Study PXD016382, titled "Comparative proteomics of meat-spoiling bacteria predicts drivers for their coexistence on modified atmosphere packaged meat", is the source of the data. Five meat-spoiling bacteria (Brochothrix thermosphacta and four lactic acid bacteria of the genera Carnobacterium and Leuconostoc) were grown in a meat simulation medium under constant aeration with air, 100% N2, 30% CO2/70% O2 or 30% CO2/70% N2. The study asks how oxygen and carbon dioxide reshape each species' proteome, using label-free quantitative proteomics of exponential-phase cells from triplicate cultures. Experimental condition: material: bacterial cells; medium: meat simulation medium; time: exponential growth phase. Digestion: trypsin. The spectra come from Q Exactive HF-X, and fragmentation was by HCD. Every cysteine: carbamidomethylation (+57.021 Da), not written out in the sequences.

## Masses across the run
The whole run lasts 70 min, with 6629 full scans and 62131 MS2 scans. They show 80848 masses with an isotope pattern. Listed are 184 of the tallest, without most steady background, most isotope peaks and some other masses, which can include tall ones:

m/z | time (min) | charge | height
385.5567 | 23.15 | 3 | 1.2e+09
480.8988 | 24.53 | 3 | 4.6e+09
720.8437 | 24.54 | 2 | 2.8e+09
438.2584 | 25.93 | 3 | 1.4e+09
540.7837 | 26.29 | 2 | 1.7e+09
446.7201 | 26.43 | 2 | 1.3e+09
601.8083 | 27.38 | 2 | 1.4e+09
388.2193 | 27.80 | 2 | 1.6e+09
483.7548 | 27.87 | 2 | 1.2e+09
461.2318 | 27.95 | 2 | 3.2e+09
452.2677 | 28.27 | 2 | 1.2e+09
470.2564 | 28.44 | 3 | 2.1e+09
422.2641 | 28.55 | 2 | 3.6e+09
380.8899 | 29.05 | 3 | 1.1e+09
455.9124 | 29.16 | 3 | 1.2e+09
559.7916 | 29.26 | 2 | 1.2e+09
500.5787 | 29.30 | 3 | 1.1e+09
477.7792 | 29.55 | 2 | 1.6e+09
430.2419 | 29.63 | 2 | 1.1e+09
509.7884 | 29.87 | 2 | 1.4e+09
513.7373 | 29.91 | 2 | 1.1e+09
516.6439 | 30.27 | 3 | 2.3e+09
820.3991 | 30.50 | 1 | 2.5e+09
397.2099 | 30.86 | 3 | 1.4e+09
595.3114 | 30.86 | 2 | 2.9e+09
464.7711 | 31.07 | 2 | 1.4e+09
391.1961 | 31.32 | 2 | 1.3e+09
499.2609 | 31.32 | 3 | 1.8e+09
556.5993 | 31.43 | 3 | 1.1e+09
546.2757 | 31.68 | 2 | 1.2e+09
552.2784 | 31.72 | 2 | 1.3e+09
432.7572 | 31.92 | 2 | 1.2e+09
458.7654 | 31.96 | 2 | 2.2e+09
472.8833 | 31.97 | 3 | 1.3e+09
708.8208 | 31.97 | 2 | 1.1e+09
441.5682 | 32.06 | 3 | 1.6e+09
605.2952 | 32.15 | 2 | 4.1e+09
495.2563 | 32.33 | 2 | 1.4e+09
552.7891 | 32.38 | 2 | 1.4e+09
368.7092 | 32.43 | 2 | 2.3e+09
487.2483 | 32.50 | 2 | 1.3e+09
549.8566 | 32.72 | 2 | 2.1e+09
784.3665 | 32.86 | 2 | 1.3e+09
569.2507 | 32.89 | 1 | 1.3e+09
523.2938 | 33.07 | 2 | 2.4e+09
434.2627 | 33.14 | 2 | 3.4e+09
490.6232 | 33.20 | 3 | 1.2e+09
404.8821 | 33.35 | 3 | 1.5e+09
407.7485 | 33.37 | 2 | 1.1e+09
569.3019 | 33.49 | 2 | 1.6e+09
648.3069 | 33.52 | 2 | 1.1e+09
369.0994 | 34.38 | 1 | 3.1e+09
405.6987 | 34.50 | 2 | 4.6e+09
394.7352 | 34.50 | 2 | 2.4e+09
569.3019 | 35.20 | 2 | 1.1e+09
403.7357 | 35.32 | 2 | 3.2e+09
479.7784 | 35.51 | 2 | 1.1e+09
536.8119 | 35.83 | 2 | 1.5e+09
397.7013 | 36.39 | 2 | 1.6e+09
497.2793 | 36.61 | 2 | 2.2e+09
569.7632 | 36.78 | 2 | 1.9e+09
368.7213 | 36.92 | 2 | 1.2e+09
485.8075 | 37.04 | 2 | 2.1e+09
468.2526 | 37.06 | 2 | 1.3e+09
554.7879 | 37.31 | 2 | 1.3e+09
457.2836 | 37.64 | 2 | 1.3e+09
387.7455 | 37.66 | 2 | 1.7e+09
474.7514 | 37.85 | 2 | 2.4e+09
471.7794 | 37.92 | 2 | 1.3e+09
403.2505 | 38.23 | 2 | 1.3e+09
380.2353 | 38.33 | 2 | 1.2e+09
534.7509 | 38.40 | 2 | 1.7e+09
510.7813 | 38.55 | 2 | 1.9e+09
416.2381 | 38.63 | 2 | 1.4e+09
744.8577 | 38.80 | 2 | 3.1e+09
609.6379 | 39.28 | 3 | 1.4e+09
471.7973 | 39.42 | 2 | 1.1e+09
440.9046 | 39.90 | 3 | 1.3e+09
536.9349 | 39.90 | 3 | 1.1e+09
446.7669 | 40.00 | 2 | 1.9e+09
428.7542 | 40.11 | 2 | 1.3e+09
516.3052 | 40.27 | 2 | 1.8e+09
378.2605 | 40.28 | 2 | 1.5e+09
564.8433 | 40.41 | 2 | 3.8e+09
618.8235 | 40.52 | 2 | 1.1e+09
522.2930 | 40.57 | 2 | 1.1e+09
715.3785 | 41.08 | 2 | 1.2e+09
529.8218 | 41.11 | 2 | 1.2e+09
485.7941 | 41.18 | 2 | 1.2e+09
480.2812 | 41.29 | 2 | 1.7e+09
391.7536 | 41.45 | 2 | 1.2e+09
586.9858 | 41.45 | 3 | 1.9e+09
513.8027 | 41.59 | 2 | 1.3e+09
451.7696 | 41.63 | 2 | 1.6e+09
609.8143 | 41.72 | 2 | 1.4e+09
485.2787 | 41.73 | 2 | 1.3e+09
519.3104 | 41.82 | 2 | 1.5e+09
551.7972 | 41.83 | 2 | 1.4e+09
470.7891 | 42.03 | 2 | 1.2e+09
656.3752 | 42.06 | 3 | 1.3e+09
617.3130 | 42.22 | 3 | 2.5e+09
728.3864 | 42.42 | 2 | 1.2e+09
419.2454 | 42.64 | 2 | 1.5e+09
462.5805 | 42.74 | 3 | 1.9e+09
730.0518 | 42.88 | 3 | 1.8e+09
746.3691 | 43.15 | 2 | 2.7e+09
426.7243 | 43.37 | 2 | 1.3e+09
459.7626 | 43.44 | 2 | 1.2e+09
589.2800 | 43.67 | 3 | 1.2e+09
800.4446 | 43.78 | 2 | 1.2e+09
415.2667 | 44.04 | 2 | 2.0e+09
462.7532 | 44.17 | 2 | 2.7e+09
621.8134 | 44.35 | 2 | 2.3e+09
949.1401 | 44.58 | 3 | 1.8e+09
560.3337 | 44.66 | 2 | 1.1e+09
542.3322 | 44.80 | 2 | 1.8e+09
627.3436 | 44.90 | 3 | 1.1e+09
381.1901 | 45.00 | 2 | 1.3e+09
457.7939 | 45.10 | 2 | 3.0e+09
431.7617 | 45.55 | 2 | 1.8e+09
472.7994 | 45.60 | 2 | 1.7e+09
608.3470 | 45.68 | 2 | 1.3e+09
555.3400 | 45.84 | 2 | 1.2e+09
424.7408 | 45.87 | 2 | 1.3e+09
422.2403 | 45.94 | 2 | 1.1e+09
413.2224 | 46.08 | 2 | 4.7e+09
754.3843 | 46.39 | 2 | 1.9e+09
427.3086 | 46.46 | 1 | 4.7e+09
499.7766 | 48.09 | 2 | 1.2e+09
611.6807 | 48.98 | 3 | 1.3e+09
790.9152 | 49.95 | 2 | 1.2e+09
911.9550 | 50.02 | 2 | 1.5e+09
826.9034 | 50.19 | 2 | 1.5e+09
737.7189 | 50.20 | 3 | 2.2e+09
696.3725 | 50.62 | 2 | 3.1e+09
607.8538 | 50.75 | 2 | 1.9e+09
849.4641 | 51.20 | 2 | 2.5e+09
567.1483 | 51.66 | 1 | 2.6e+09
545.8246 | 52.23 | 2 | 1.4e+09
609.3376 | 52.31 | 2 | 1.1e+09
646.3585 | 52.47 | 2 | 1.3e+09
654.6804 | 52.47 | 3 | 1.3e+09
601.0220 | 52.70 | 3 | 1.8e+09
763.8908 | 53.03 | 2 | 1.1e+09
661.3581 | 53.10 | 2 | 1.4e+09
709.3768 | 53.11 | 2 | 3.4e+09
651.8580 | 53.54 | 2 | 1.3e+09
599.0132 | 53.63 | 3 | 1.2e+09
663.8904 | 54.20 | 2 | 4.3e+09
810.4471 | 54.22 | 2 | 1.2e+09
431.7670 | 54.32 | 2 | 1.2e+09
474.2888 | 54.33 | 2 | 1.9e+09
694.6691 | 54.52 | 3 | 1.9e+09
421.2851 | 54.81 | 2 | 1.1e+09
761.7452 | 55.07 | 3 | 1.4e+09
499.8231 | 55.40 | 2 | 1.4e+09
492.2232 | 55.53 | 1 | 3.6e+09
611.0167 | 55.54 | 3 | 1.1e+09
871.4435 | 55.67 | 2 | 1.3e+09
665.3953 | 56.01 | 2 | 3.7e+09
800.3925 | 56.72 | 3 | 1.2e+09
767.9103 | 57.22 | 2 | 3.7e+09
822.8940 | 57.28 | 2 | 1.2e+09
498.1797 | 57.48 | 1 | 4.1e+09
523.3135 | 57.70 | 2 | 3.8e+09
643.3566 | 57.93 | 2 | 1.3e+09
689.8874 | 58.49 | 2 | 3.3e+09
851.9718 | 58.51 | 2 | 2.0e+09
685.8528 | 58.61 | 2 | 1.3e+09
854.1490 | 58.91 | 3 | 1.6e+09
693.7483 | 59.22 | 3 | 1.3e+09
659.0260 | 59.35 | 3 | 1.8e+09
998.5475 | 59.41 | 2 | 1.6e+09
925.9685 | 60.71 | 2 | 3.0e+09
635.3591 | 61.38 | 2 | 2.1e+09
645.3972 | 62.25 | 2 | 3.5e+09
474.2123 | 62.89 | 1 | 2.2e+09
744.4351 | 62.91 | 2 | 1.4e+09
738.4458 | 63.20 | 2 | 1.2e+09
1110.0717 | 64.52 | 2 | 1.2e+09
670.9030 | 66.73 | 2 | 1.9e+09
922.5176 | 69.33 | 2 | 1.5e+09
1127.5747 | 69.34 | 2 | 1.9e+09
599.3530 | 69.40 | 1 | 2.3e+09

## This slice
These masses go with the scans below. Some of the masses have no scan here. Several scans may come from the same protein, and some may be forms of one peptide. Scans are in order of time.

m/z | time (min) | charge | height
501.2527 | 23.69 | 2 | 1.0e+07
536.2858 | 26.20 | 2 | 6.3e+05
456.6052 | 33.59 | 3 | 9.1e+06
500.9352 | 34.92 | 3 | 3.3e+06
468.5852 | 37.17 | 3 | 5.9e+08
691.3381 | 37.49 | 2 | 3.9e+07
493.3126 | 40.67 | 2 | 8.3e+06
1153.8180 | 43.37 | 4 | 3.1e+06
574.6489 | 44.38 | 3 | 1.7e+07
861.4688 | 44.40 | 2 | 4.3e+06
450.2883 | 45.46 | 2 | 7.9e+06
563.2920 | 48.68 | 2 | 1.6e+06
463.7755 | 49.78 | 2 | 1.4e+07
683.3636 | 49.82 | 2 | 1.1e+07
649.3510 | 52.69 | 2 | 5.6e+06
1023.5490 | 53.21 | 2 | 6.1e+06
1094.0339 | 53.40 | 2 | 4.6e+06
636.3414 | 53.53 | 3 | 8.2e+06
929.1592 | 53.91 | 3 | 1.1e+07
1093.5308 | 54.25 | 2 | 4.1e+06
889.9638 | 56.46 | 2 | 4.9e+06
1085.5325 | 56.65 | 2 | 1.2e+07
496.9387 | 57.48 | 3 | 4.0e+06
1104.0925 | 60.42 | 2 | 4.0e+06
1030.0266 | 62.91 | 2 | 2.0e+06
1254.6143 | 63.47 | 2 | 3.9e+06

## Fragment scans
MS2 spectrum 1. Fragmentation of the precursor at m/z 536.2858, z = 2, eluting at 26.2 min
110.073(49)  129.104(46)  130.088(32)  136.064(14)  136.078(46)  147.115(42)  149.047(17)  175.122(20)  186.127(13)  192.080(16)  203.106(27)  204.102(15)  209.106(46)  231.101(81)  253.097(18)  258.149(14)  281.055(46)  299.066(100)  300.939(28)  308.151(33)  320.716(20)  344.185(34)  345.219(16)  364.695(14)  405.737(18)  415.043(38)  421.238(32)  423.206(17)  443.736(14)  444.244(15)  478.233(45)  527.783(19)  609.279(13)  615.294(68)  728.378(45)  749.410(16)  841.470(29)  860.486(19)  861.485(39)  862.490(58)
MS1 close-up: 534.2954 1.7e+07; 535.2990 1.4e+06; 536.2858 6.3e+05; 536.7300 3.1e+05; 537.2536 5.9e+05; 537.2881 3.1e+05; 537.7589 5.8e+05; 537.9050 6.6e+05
Putative IDs: {"TEILHSSER": 0.90}
Protein: DhaKLM operon coactivator DhaQ (dhaQ, A0AAW9JVS7)
Annotated peaks:
110.073,imm(H)
175.122,y1
203.106,a2
231.101,b2
308.151,y5++
344.185,b3
364.695,y6++
421.238,y7++
478.233,y4
615.294,y5
728.378,y6
841.470,y7

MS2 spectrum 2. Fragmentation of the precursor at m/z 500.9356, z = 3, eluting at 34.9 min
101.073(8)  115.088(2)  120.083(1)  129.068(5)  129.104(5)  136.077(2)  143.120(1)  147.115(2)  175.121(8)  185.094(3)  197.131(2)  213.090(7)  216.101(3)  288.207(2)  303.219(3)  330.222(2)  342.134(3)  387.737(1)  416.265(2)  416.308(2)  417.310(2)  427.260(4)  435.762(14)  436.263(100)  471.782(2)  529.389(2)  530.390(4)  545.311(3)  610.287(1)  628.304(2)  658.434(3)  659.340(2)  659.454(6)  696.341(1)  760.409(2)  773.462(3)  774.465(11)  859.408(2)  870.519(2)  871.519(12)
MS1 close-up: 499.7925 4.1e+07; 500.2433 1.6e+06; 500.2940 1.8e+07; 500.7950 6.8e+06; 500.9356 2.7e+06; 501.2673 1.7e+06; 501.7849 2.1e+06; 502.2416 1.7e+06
Putative IDs: no peptide assigned

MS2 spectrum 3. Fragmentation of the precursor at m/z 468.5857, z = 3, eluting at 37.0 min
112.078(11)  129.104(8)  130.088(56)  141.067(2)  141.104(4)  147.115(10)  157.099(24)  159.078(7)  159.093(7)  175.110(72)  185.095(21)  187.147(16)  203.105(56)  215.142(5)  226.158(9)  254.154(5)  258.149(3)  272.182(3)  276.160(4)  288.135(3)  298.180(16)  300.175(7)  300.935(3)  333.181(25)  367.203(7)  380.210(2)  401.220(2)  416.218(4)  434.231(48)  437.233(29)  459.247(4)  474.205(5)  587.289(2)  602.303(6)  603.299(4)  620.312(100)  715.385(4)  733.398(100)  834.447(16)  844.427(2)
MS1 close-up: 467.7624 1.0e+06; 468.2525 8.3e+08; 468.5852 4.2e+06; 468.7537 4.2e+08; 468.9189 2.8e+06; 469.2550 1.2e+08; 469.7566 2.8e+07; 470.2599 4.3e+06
Putative IDs: unidentified

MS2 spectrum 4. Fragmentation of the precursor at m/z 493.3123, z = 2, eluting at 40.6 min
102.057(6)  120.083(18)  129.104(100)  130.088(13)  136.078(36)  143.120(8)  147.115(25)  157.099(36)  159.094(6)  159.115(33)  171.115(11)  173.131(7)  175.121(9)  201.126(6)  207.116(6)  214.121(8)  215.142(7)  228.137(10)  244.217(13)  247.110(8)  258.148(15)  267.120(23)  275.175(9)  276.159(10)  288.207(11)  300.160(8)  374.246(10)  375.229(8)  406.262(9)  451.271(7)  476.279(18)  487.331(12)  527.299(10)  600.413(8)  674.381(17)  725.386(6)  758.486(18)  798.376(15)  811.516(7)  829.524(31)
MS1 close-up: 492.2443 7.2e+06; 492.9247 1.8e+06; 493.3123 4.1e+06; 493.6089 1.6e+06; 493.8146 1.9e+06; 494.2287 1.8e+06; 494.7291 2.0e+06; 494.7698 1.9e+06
Putative IDs: {"GVAGTILVQK": 0.99}
Protein: DhaKLM operon coactivator DhaQ (dhaQ, A0AAW9JVS7)
Annotated peaks:
129.104,a2
130.088,y1-NH3
143.120,internal-VA-CO
147.115,y1
157.099,b2
171.115,internal-VA
215.142,internal-TI
228.137,b3
258.148,y2-NH3
275.175,y2
374.246,y3
406.262,y8-H2O++
487.331,y4
600.413,y5
758.486,y7
811.516,y8-H2O
829.524,y8

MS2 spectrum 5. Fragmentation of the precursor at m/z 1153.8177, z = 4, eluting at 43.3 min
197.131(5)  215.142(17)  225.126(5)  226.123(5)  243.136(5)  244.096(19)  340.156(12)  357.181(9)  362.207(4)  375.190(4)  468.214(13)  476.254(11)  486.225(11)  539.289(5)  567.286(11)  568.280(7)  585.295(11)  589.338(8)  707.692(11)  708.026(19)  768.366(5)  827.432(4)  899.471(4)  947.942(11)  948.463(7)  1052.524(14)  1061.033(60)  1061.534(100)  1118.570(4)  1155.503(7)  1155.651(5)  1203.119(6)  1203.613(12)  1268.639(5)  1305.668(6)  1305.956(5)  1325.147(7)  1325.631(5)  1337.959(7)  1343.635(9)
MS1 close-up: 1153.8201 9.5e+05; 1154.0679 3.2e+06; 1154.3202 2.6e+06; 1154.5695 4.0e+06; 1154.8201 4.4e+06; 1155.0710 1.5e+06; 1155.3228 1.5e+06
Putative IDs: unidentified

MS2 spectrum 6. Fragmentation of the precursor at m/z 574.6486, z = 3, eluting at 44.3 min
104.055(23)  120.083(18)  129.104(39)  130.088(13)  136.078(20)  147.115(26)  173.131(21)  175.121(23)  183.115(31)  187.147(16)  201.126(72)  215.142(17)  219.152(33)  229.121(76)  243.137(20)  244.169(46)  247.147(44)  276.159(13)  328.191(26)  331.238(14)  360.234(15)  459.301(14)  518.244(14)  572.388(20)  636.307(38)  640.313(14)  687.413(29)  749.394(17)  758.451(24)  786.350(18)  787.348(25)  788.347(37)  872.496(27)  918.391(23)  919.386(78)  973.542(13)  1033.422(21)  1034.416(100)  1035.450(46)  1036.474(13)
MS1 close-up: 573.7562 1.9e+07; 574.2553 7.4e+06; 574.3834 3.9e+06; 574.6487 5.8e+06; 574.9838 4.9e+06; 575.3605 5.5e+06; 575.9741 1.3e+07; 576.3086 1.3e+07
Putative IDs: {"ATKGDYLTNADIQALK": 0.99}
Protein: ABC transporter permease (RAK27_02265, A0AAW9JVH0)
Annotated peaks:
129.104,y1-H2O
130.088,y1-NH3
136.078,imm(Y)
147.115,y1
331.238,y3
459.301,y4
572.388,y5
636.307,b6
687.413,y6
749.394,b7
758.451,y7
872.496,y8
973.542,y9

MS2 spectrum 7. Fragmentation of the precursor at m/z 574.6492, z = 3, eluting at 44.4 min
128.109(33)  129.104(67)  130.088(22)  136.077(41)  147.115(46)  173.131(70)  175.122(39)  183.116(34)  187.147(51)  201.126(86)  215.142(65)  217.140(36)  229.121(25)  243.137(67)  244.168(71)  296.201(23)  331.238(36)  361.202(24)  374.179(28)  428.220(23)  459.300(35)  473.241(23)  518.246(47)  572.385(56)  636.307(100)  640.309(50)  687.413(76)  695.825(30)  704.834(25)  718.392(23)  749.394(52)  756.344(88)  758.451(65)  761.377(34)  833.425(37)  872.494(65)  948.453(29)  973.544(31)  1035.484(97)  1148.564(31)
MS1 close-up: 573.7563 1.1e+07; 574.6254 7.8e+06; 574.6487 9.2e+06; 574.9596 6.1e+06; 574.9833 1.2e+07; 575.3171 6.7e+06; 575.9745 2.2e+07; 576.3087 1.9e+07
The same precursor as scan 6 and at about the same time. Recurring here: scan 6's y1, y3, y4, y5, y6, y7, y8 and y9.
Putative IDs: {"ATKGDYLTNADIQALK": 0.99}
Protein: ABC transporter permease (RAK27_02265, A0AAW9JVH0)
Annotated peaks:
129.104,y1-H2O
130.088,y1-NH3
136.077,imm(Y)
147.115,y1
331.238,y3
428.220,internal-ADIQ
459.300,y4
473.241,b5
572.385,y5
636.307,b6
687.413,y6
749.394,b7
758.451,y7
872.494,y8
973.544,y9
Probably co-isolated: VTLEMLSDDTENAKR [z=3] - y1 175.122, b2 201.126, y6 718.392, y7 833.425, y8 948.453, y9 1035.484, y10 1148.564

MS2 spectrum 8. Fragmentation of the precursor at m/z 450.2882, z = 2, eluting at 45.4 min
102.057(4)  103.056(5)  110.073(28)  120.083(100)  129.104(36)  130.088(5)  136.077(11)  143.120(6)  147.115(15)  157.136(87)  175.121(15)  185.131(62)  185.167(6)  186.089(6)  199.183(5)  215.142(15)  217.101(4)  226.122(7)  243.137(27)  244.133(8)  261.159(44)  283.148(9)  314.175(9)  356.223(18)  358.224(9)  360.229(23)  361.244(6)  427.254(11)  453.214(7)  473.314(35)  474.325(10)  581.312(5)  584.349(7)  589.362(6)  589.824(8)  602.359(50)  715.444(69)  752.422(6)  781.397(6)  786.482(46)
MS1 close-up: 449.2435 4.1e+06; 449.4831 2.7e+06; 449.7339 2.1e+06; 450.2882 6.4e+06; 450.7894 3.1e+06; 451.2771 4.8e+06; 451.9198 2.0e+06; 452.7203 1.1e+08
Putative IDs: {"LAIELVNK": 0.99}
Protein: DhaKLM operon coactivator DhaQ (dhaQ, A0AAW9JVS7)
Annotated peaks:
102.057,imm(E)
129.104,y1-H2O
130.088,y1-NH3
147.115,y1
157.136,a2
185.131,b2
215.142,internal-IE-CO
243.137,internal-IE
244.133,y2-NH3
261.159,y2
314.175,internal-AIE
356.223,internal-IEL
358.224,y6++
360.229,y3
473.314,y4
584.349,y5-H2O
602.359,y5
715.444,y6
786.482,y7

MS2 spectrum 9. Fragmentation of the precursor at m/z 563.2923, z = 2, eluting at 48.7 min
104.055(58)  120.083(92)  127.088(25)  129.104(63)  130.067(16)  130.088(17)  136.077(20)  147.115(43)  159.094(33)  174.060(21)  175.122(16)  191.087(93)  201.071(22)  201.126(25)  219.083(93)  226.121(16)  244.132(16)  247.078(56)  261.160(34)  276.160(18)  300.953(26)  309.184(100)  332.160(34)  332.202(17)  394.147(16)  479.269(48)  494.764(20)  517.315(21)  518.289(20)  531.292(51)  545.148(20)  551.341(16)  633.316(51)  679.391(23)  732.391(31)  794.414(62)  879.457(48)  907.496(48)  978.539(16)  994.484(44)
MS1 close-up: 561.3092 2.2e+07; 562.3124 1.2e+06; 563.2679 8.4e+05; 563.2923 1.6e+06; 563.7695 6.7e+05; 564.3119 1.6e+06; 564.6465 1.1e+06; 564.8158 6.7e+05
Putative IDs: {"M[+15.9949]ALDSIFANK": 0.99}
Protein: ABC transporter permease (RAK27_02265, A0AAW9JVH0)
Annotated peaks:
104.055,imm(M)
120.083,imm(F)
129.104,y1-H2O
130.088,y1-NH3
147.115,y1
191.087,a2
201.071,b2-H2O
201.126,internal-SI
219.083,b2
244.132,y2-NH3
261.160,y2
332.202,y3
479.269,y4
531.292,prec-CH4SO++
679.391,y6
794.414,y7
907.496,y8
978.539,y9
Probably co-isolated: MDFVDIEEK [z=2] - b2 247.078, y2 276.160, b3 394.147, y4 518.289, y5 633.316, y6 732.391, y7 879.457, y8 994.484

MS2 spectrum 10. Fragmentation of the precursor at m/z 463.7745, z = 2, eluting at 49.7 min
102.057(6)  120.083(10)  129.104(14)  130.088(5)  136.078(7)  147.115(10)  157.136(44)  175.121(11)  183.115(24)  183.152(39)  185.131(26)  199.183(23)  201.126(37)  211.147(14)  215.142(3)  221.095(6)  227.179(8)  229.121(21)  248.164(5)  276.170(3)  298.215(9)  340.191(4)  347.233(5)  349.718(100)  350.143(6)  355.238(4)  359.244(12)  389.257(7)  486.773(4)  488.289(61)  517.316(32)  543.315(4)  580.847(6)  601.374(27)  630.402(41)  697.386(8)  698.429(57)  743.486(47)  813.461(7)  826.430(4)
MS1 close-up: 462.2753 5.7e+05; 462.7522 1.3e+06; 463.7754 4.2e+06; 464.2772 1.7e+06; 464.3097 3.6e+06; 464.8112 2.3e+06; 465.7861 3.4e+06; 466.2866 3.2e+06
Putative IDs: {"LDPIEALR": 0.99}
Protein: ABC transporter permease (RAK27_02265, A0AAW9JVH0)
Annotated peaks:
102.057,imm(E)
175.121,y1
183.152,internal-PI-CO
201.126,a2
211.147,internal-PI
229.121,b2
340.191,internal-PIE
349.718,y6++
359.244,y3
488.289,y4
601.374,y5
698.429,y6
813.461,y7
Probably co-isolated: AIIIQLTR [z=2] - b2 185.131, y2 276.170, b3 298.215, y3 389.257, y4 517.316, y5 630.402, y6 743.486

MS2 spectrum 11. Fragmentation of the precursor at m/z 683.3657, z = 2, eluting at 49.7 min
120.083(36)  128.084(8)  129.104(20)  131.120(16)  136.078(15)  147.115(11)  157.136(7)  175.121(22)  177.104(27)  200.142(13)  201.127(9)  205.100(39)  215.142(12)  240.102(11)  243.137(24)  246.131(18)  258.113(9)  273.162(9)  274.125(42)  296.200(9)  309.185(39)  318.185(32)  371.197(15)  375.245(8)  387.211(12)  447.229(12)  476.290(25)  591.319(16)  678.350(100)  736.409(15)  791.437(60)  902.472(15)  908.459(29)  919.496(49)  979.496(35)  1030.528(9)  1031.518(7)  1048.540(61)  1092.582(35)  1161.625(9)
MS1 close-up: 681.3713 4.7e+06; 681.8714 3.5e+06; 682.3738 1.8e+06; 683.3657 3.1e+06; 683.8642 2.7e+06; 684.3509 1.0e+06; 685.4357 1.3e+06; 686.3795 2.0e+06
Putative IDs: unknown

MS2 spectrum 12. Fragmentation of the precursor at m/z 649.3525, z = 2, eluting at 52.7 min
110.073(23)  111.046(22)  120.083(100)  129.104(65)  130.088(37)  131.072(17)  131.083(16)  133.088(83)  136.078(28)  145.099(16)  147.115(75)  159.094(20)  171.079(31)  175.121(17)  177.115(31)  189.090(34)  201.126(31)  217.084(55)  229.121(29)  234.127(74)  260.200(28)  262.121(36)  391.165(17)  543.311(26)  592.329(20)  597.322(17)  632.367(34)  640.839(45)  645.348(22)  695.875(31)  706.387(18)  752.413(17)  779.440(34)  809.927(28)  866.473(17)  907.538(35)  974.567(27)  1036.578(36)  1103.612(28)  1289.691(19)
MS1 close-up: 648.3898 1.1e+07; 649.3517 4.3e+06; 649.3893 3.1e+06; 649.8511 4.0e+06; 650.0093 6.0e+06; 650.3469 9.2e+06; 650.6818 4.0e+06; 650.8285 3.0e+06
Putative IDs: {"NFEKDVASFLK": 0.99}
Protein: DhaKLM operon coactivator DhaQ (dhaQ, A0AAW9JVS7)
Annotated peaks:
120.083,imm(F)
129.104,y1-H2O
130.088,y1-NH3
147.115,y1
234.127,a2
260.200,y2
262.121,b2
391.165,b3
592.329,y10++
640.839,prec-NH3++
779.440,y7
907.538,y8
1036.578,y9

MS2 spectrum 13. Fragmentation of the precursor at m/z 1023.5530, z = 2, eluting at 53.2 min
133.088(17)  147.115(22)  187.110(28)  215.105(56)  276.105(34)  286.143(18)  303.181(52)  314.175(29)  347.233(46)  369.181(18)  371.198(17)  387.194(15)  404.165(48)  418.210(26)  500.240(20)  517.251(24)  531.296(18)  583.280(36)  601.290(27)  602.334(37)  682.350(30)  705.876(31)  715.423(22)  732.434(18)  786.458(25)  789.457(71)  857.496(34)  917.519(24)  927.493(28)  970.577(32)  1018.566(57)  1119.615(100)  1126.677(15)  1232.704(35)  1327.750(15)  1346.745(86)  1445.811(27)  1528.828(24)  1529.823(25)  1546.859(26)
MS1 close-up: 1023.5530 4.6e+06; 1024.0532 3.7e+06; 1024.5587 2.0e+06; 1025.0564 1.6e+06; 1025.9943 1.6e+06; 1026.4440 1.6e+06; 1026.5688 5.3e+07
Putative IDs: {"DVVGETVNLTTQGGTNLSLK": 0.99}
Protein: ABC transporter permease (RAK27_02265, A0AAW9JVH0)
Annotated peaks:
147.115,y1
187.110,a2
215.105,b2
286.143,internal-VGE
314.175,b3
347.233,y3
371.198,b4
387.194,internal-VGET
500.240,b5
583.280,b6-H2O
601.290,b6
682.350,b7-H2O
732.434,y7
789.457,y8
917.519,y9
927.493,b9
1018.566,y10
1119.615,y11
1232.704,y12
1346.745,y13
1445.811,y14
1529.823,y15-NH3
1546.859,y15
Probably co-isolated: M[+15.9949]QQLSNSNGVIAALAIDQR [z=2] - b2 276.105, y2 303.181, b3 404.165, y3 418.210, b4 517.251, y4 531.296, y5 602.334, y6 715.423, y7 786.458, y8 857.496, y9 970.577, y11 1126.677, y13 1327.750, y15 1528.828

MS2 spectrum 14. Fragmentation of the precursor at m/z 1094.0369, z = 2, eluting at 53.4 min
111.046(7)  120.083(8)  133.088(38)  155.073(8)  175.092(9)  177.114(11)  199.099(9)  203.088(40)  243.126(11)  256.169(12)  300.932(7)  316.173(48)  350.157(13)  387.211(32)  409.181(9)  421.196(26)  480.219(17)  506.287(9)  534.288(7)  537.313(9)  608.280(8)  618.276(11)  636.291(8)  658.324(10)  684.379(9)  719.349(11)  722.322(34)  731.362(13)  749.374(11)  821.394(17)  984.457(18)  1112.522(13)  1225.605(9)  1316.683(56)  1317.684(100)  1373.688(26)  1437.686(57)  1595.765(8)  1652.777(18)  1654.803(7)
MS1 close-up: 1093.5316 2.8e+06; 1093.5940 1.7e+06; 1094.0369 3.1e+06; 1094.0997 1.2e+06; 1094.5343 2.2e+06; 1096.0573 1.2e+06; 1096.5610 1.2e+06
Putative IDs: {"MAIAFGGTPDIQYVNQAM[+15.9949]DK picked at isotope +1": 0.99}
Protein: ABC transporter permease (RAK27_02265, A0AAW9JVH0)
Annotated peaks:
120.083,imm(F)
175.092,a2
203.088,b2
256.169,internal-AIA
316.173,b3
387.211,b4
409.181,y3
480.219,y4
608.280,y5
658.324,y6-CH4SO
719.349,y12++
722.322,y6
731.362,b8-H2O
749.374,b8
821.394,y7
984.457,y8
1112.522,y9
1225.605,y10
1373.688,y12-CH4SO
1437.686,y12
1595.765,y14
1652.777,y15

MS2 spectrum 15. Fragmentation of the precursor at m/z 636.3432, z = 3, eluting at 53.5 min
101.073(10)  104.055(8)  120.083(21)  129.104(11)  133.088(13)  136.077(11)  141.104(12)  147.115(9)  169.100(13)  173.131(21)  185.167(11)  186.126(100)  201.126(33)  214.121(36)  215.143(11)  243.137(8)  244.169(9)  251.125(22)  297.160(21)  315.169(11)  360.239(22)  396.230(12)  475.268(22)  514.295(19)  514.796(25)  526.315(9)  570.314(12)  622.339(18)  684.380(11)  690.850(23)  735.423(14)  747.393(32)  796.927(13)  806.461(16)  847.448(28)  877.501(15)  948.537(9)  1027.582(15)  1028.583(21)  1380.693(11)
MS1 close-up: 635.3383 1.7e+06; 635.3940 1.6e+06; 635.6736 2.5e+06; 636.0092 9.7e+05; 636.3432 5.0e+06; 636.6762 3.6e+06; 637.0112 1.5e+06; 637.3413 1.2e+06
Putative IDs: {"NVTVISEDTAAALFN[+0.9840]GRK": 0.99}
Protein: ABC transporter permease (RAK27_02265, A0AAW9JVH0)
Annotated peaks:
120.083,imm(F)
129.104,y1-H2O
147.115,y1
173.131,internal-VT-CO
186.126,a2
201.126,internal-VT
214.121,b2
297.160,b3-H2O
315.169,b3
360.239,y3
396.230,b4-H2O
475.268,y4
622.339,y5
690.850,y13++
735.423,y6
747.393,y14++
796.927,y15++
806.461,y7
847.448,y16++
877.501,y8
948.537,y9
1380.693,y13

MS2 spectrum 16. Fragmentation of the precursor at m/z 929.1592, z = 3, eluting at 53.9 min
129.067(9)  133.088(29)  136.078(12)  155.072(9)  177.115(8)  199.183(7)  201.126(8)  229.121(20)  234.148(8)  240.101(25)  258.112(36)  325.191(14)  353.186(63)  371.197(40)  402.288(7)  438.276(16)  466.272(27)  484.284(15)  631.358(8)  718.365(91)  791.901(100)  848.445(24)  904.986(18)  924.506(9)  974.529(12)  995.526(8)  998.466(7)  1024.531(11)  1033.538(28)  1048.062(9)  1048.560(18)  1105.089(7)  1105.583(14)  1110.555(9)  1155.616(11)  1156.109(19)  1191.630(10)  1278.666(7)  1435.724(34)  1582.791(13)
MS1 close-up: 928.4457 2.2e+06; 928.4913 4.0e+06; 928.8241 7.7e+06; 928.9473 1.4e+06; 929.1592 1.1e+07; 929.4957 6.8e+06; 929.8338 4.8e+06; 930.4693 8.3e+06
Putative IDs: {"LDSSATNFTSLTIQVADKNDIESVSK picked at isotope +2": 0.30, "LDSSATN[+0.9840]FTSLTIQVADKNDIESVSK picked at isotope +1": 0.25}
A deamidated peptide is hard to tell from a heavier isotope of the unmodified one.
Protein: ABC transporter permease (RAK27_02265, A0AAW9JVH0), if the peptide is right
Annotated peaks for the leading candidate:
201.126,a2
229.121,b2
234.148,y2
974.529,y18++
1048.062,y19++
1048.560,y19++ M+1
1105.089,y20++
1105.583,y20++ M+1
1155.616,y21++
1156.109,y21++ M+1

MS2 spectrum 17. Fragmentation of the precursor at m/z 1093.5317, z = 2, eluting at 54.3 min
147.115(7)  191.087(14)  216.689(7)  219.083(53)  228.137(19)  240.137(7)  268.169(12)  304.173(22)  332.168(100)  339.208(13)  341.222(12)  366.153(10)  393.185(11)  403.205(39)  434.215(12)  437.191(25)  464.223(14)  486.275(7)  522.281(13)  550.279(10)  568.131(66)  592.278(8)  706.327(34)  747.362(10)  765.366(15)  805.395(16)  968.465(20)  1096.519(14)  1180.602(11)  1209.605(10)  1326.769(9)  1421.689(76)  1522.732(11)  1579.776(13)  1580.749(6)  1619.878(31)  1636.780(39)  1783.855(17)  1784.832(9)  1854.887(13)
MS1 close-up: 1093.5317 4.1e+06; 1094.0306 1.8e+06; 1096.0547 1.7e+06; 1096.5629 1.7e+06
Putative IDs: {"M[+15.9949]AIAFGGTPDIQYVNQAMDK": 0.99}
Protein: ABC transporter permease (RAK27_02265, A0AAW9JVH0)
Annotated peaks:
147.115,y1
191.087,a2
219.083,b2
268.169,b3-CH4SO
304.173,a3
332.168,b3
339.208,b4-CH4SO
393.185,y3
403.205,b4
464.223,y4
486.275,b5-CH4SO
522.281,a5
550.279,b5
592.278,y5
706.327,y6
747.362,b8-H2O
765.366,b8
805.395,y7
968.465,y8
1096.519,y9
1209.605,y10
1421.689,y12
1522.732,y13
1579.776,y14
1636.780,y15
1783.855,y16
1854.887,y17

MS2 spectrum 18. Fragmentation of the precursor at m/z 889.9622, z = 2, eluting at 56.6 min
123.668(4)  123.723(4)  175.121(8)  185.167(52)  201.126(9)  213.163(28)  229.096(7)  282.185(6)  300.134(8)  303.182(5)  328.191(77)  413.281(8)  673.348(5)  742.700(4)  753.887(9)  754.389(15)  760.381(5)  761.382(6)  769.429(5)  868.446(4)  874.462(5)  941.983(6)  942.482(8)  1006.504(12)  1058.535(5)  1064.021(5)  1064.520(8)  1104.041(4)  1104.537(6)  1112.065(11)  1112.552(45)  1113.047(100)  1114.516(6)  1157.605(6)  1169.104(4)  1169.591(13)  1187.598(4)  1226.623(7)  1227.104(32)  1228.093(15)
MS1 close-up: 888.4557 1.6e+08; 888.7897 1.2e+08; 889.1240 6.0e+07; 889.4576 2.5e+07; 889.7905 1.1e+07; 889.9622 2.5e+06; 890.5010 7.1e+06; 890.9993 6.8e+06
Putative IDs: unassigned

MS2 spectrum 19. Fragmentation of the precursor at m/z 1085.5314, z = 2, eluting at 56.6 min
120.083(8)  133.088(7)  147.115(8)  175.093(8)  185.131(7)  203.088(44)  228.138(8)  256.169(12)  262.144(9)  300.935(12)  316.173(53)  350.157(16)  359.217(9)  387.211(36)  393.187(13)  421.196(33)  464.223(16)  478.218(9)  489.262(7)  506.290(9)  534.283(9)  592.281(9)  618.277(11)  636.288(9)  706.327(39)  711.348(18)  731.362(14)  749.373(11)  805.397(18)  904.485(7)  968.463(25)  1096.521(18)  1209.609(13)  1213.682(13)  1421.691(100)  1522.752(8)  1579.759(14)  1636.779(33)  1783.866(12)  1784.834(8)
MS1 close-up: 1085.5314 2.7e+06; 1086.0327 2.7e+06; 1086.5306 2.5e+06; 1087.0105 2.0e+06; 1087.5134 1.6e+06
Against scan 17, the neutral mass is about 16.00 Da lighter. Recurring here: that scan's y8, y9, y10, y12, y13, y14, y15 and y16. Moved by the same mass: scan 17's b2 to 203.088, b3 to 316.173, b4 to 387.211, b5 to 534.283, b8 to 749.373.
Putative IDs: {"MAIAFGGTPDIQYVNQAMDK": 0.99}
Protein: ABC transporter permease (RAK27_02265, A0AAW9JVH0)
Annotated peaks:
120.083,imm(F)
147.115,y1
175.093,a2
185.131,internal-AI
203.088,b2
256.169,internal-AIA
262.144,y2
316.173,b3
359.217,a4
387.211,b4
393.187,y3
464.223,y4
506.290,a5
534.283,b5
592.281,y5
706.327,y6
711.348,y12++
731.362,b8-H2O
749.373,b8
805.397,y7
968.463,y8
1096.521,y9
1209.609,y10
1421.691,y12
1522.752,y13
1579.759,y14
1636.779,y15
1783.866,y16

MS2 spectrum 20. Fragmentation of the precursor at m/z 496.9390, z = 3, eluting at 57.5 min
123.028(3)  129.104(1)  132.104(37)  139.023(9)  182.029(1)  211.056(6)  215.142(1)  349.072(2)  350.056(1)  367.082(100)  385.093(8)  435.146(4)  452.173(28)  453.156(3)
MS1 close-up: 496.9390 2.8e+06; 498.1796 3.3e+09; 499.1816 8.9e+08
Putative IDs: {"LEDEKWLEWLK": 0.60}
Protein: DhaKLM operon coactivator DhaQ (dhaQ, A0AAW9JVS7), if the peptide is right
Annotated peaks:
129.104,y1-H2O
215.142,a2

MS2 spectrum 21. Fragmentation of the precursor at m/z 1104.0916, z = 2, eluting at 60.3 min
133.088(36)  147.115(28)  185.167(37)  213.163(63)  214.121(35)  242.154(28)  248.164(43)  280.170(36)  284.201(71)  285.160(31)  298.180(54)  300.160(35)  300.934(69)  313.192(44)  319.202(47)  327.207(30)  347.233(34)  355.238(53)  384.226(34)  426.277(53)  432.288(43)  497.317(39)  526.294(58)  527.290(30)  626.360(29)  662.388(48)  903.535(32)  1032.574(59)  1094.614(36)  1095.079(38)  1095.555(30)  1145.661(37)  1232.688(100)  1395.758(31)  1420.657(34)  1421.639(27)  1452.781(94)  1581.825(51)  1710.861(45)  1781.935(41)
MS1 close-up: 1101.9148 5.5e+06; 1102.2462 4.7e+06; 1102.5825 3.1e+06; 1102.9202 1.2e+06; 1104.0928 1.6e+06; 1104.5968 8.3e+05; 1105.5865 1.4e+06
Putative IDs: {"IVAAAAEEGYSLEQLTELATK": 0.99}
Protein: DhaKLM operon coactivator DhaQ (dhaQ, A0AAW9JVS7)
Annotated peaks:
147.115,y1
185.167,a2
213.163,b2
214.121,internal-AAA
242.154,internal-QL
248.164,y2
284.201,b3
285.160,internal-AAAA
313.192,internal-VAAA
319.202,y3
355.238,b4
426.277,b5
432.288,y4
497.317,b6
626.360,b7
662.388,y6
903.535,y8
1032.574,y9
1095.079,prec-H2O++
1145.661,y10
1232.688,y11
1395.758,y12
1452.781,y13
1581.825,y14
1710.861,y15

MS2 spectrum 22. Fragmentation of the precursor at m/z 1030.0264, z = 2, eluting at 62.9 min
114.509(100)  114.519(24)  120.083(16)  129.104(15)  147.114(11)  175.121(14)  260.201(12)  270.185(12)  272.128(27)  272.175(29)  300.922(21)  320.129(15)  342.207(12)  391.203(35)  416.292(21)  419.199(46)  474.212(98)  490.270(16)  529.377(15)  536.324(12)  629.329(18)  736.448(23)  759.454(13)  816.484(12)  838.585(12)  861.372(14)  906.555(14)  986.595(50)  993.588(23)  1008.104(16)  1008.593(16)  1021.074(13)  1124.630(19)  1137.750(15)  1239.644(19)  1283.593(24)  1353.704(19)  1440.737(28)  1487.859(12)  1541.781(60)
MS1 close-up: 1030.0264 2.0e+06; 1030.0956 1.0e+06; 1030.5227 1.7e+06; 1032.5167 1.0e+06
Putative IDs: {"VGDFVTSNDMSGLSLTFLR": 0.99}
Protein: DhaKLM operon coactivator DhaQ (dhaQ, A0AAW9JVS7)
Annotated peaks:
120.083,imm(F)
129.104,a2
175.121,y1
272.128,b3
320.129,internal-GDF
391.203,a4
419.199,b4
536.324,y4
736.448,y6
906.555,y8
993.588,y9
1124.630,y10
1353.704,y12
1440.737,y13
1541.781,y14

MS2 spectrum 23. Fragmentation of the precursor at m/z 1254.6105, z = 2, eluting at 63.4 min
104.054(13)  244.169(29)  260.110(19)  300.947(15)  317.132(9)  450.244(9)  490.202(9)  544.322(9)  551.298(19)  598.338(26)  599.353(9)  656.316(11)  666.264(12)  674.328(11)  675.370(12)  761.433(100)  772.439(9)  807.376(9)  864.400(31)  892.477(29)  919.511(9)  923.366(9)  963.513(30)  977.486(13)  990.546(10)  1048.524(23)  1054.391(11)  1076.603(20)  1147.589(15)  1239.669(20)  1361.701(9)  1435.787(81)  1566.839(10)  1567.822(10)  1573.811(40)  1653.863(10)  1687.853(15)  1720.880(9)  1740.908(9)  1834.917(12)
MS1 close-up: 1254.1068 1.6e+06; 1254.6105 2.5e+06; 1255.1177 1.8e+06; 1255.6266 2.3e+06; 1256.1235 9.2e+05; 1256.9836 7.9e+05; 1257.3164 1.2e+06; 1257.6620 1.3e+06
Putative IDs: {"MQGSFDTSSMPVYLAMPITTMAK picked at isotope +1": 0.99}
Protein: ABC transporter permease (RAK27_02265, A0AAW9JVH0)
Annotated peaks:
104.054,imm(M)
260.110,b2
317.132,b3
450.244,y4
544.322,internal-PVYLA
551.298,y5
666.264,b6
761.433,y7
892.477,y8
923.366,b9-H2O
963.513,y9
1076.603,y10
1239.669,y11
1435.787,y13
1566.839,y14
1653.863,y15
1740.908,y16

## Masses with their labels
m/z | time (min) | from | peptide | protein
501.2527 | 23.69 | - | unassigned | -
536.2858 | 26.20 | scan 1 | TEILHSSER | dhaQ
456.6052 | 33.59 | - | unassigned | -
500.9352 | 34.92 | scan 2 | unassigned | -
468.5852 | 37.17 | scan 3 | unassigned | -
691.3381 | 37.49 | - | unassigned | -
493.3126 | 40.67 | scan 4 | GVAGTILVQK | dhaQ
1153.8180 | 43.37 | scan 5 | unassigned | -
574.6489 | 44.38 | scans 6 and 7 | ATKGDYLTNADIQALK | ABC transporter permease (A0AAW9JVH0)
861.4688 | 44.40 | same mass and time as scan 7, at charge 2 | ATKGDYLTNADIQALK | ABC transporter permease (A0AAW9JVH0)
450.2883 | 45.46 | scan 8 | LAIELVNK | dhaQ
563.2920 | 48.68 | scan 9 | M[+15.9949]ALDSIFANK | ABC transporter permease (A0AAW9JVH0)
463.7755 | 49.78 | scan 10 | LDPIEALR | ABC transporter permease (A0AAW9JVH0)
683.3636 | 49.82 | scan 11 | unassigned | -
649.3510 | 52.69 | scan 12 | NFEKDVASFLK | dhaQ
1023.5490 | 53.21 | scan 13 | DVVGETVNLTTQGGTNLSLK | ABC transporter permease (A0AAW9JVH0)
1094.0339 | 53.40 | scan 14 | MAIAFGGTPDIQYVNQAM[+15.9949]DK picked at isotope +1 | ABC transporter permease (A0AAW9JVH0)
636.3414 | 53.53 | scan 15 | NVTVISEDTAAALFN[+0.9840]GRK | ABC transporter permease (A0AAW9JVH0)
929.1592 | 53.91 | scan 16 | LDSSATNFTSLTIQVADKNDIESVSK picked at isotope +2 (only a guess) | ABC transporter permease (A0AAW9JVH0), if the peptide is right
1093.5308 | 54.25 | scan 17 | M[+15.9949]AIAFGGTPDIQYVNQAMDK | ABC transporter permease (A0AAW9JVH0)
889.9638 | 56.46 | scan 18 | unassigned | -
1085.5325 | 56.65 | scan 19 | MAIAFGGTPDIQYVNQAMDK | ABC transporter permease (A0AAW9JVH0)
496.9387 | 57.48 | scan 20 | LEDEKWLEWLK (uncertain) | dhaQ, if the peptide is right
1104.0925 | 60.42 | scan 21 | IVAAAAEEGYSLEQLTELATK | dhaQ
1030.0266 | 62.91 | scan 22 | VGDFVTSNDMSGLSLTFLR | dhaQ
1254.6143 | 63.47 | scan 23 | MQGSFDTSSMPVYLAMPITTMAK picked at isotope +1 | ABC transporter permease (A0AAW9JVH0)

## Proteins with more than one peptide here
- Scans 1, 4, 8, 12, 21 and 22: 6 peptides of DhaKLM operon coactivator DhaQ (dhaQ, A0AAW9JVS7). These scans cover residues 105-115, 149-179, 225-241 and 292-310 of its 329 residues. Scan 20 may belong here too.
- Scans 6, 7, 9, 10, 13, 14, 15, 17, 19 and 23: 7 peptides of ABC transporter permease (RAK27_02265, A0AAW9JVH0). These scans cover residues 9-18, 69-84, 111-130, 148-185, 197-219 and 399-406 of its 408 residues. Scan 16 may belong here too.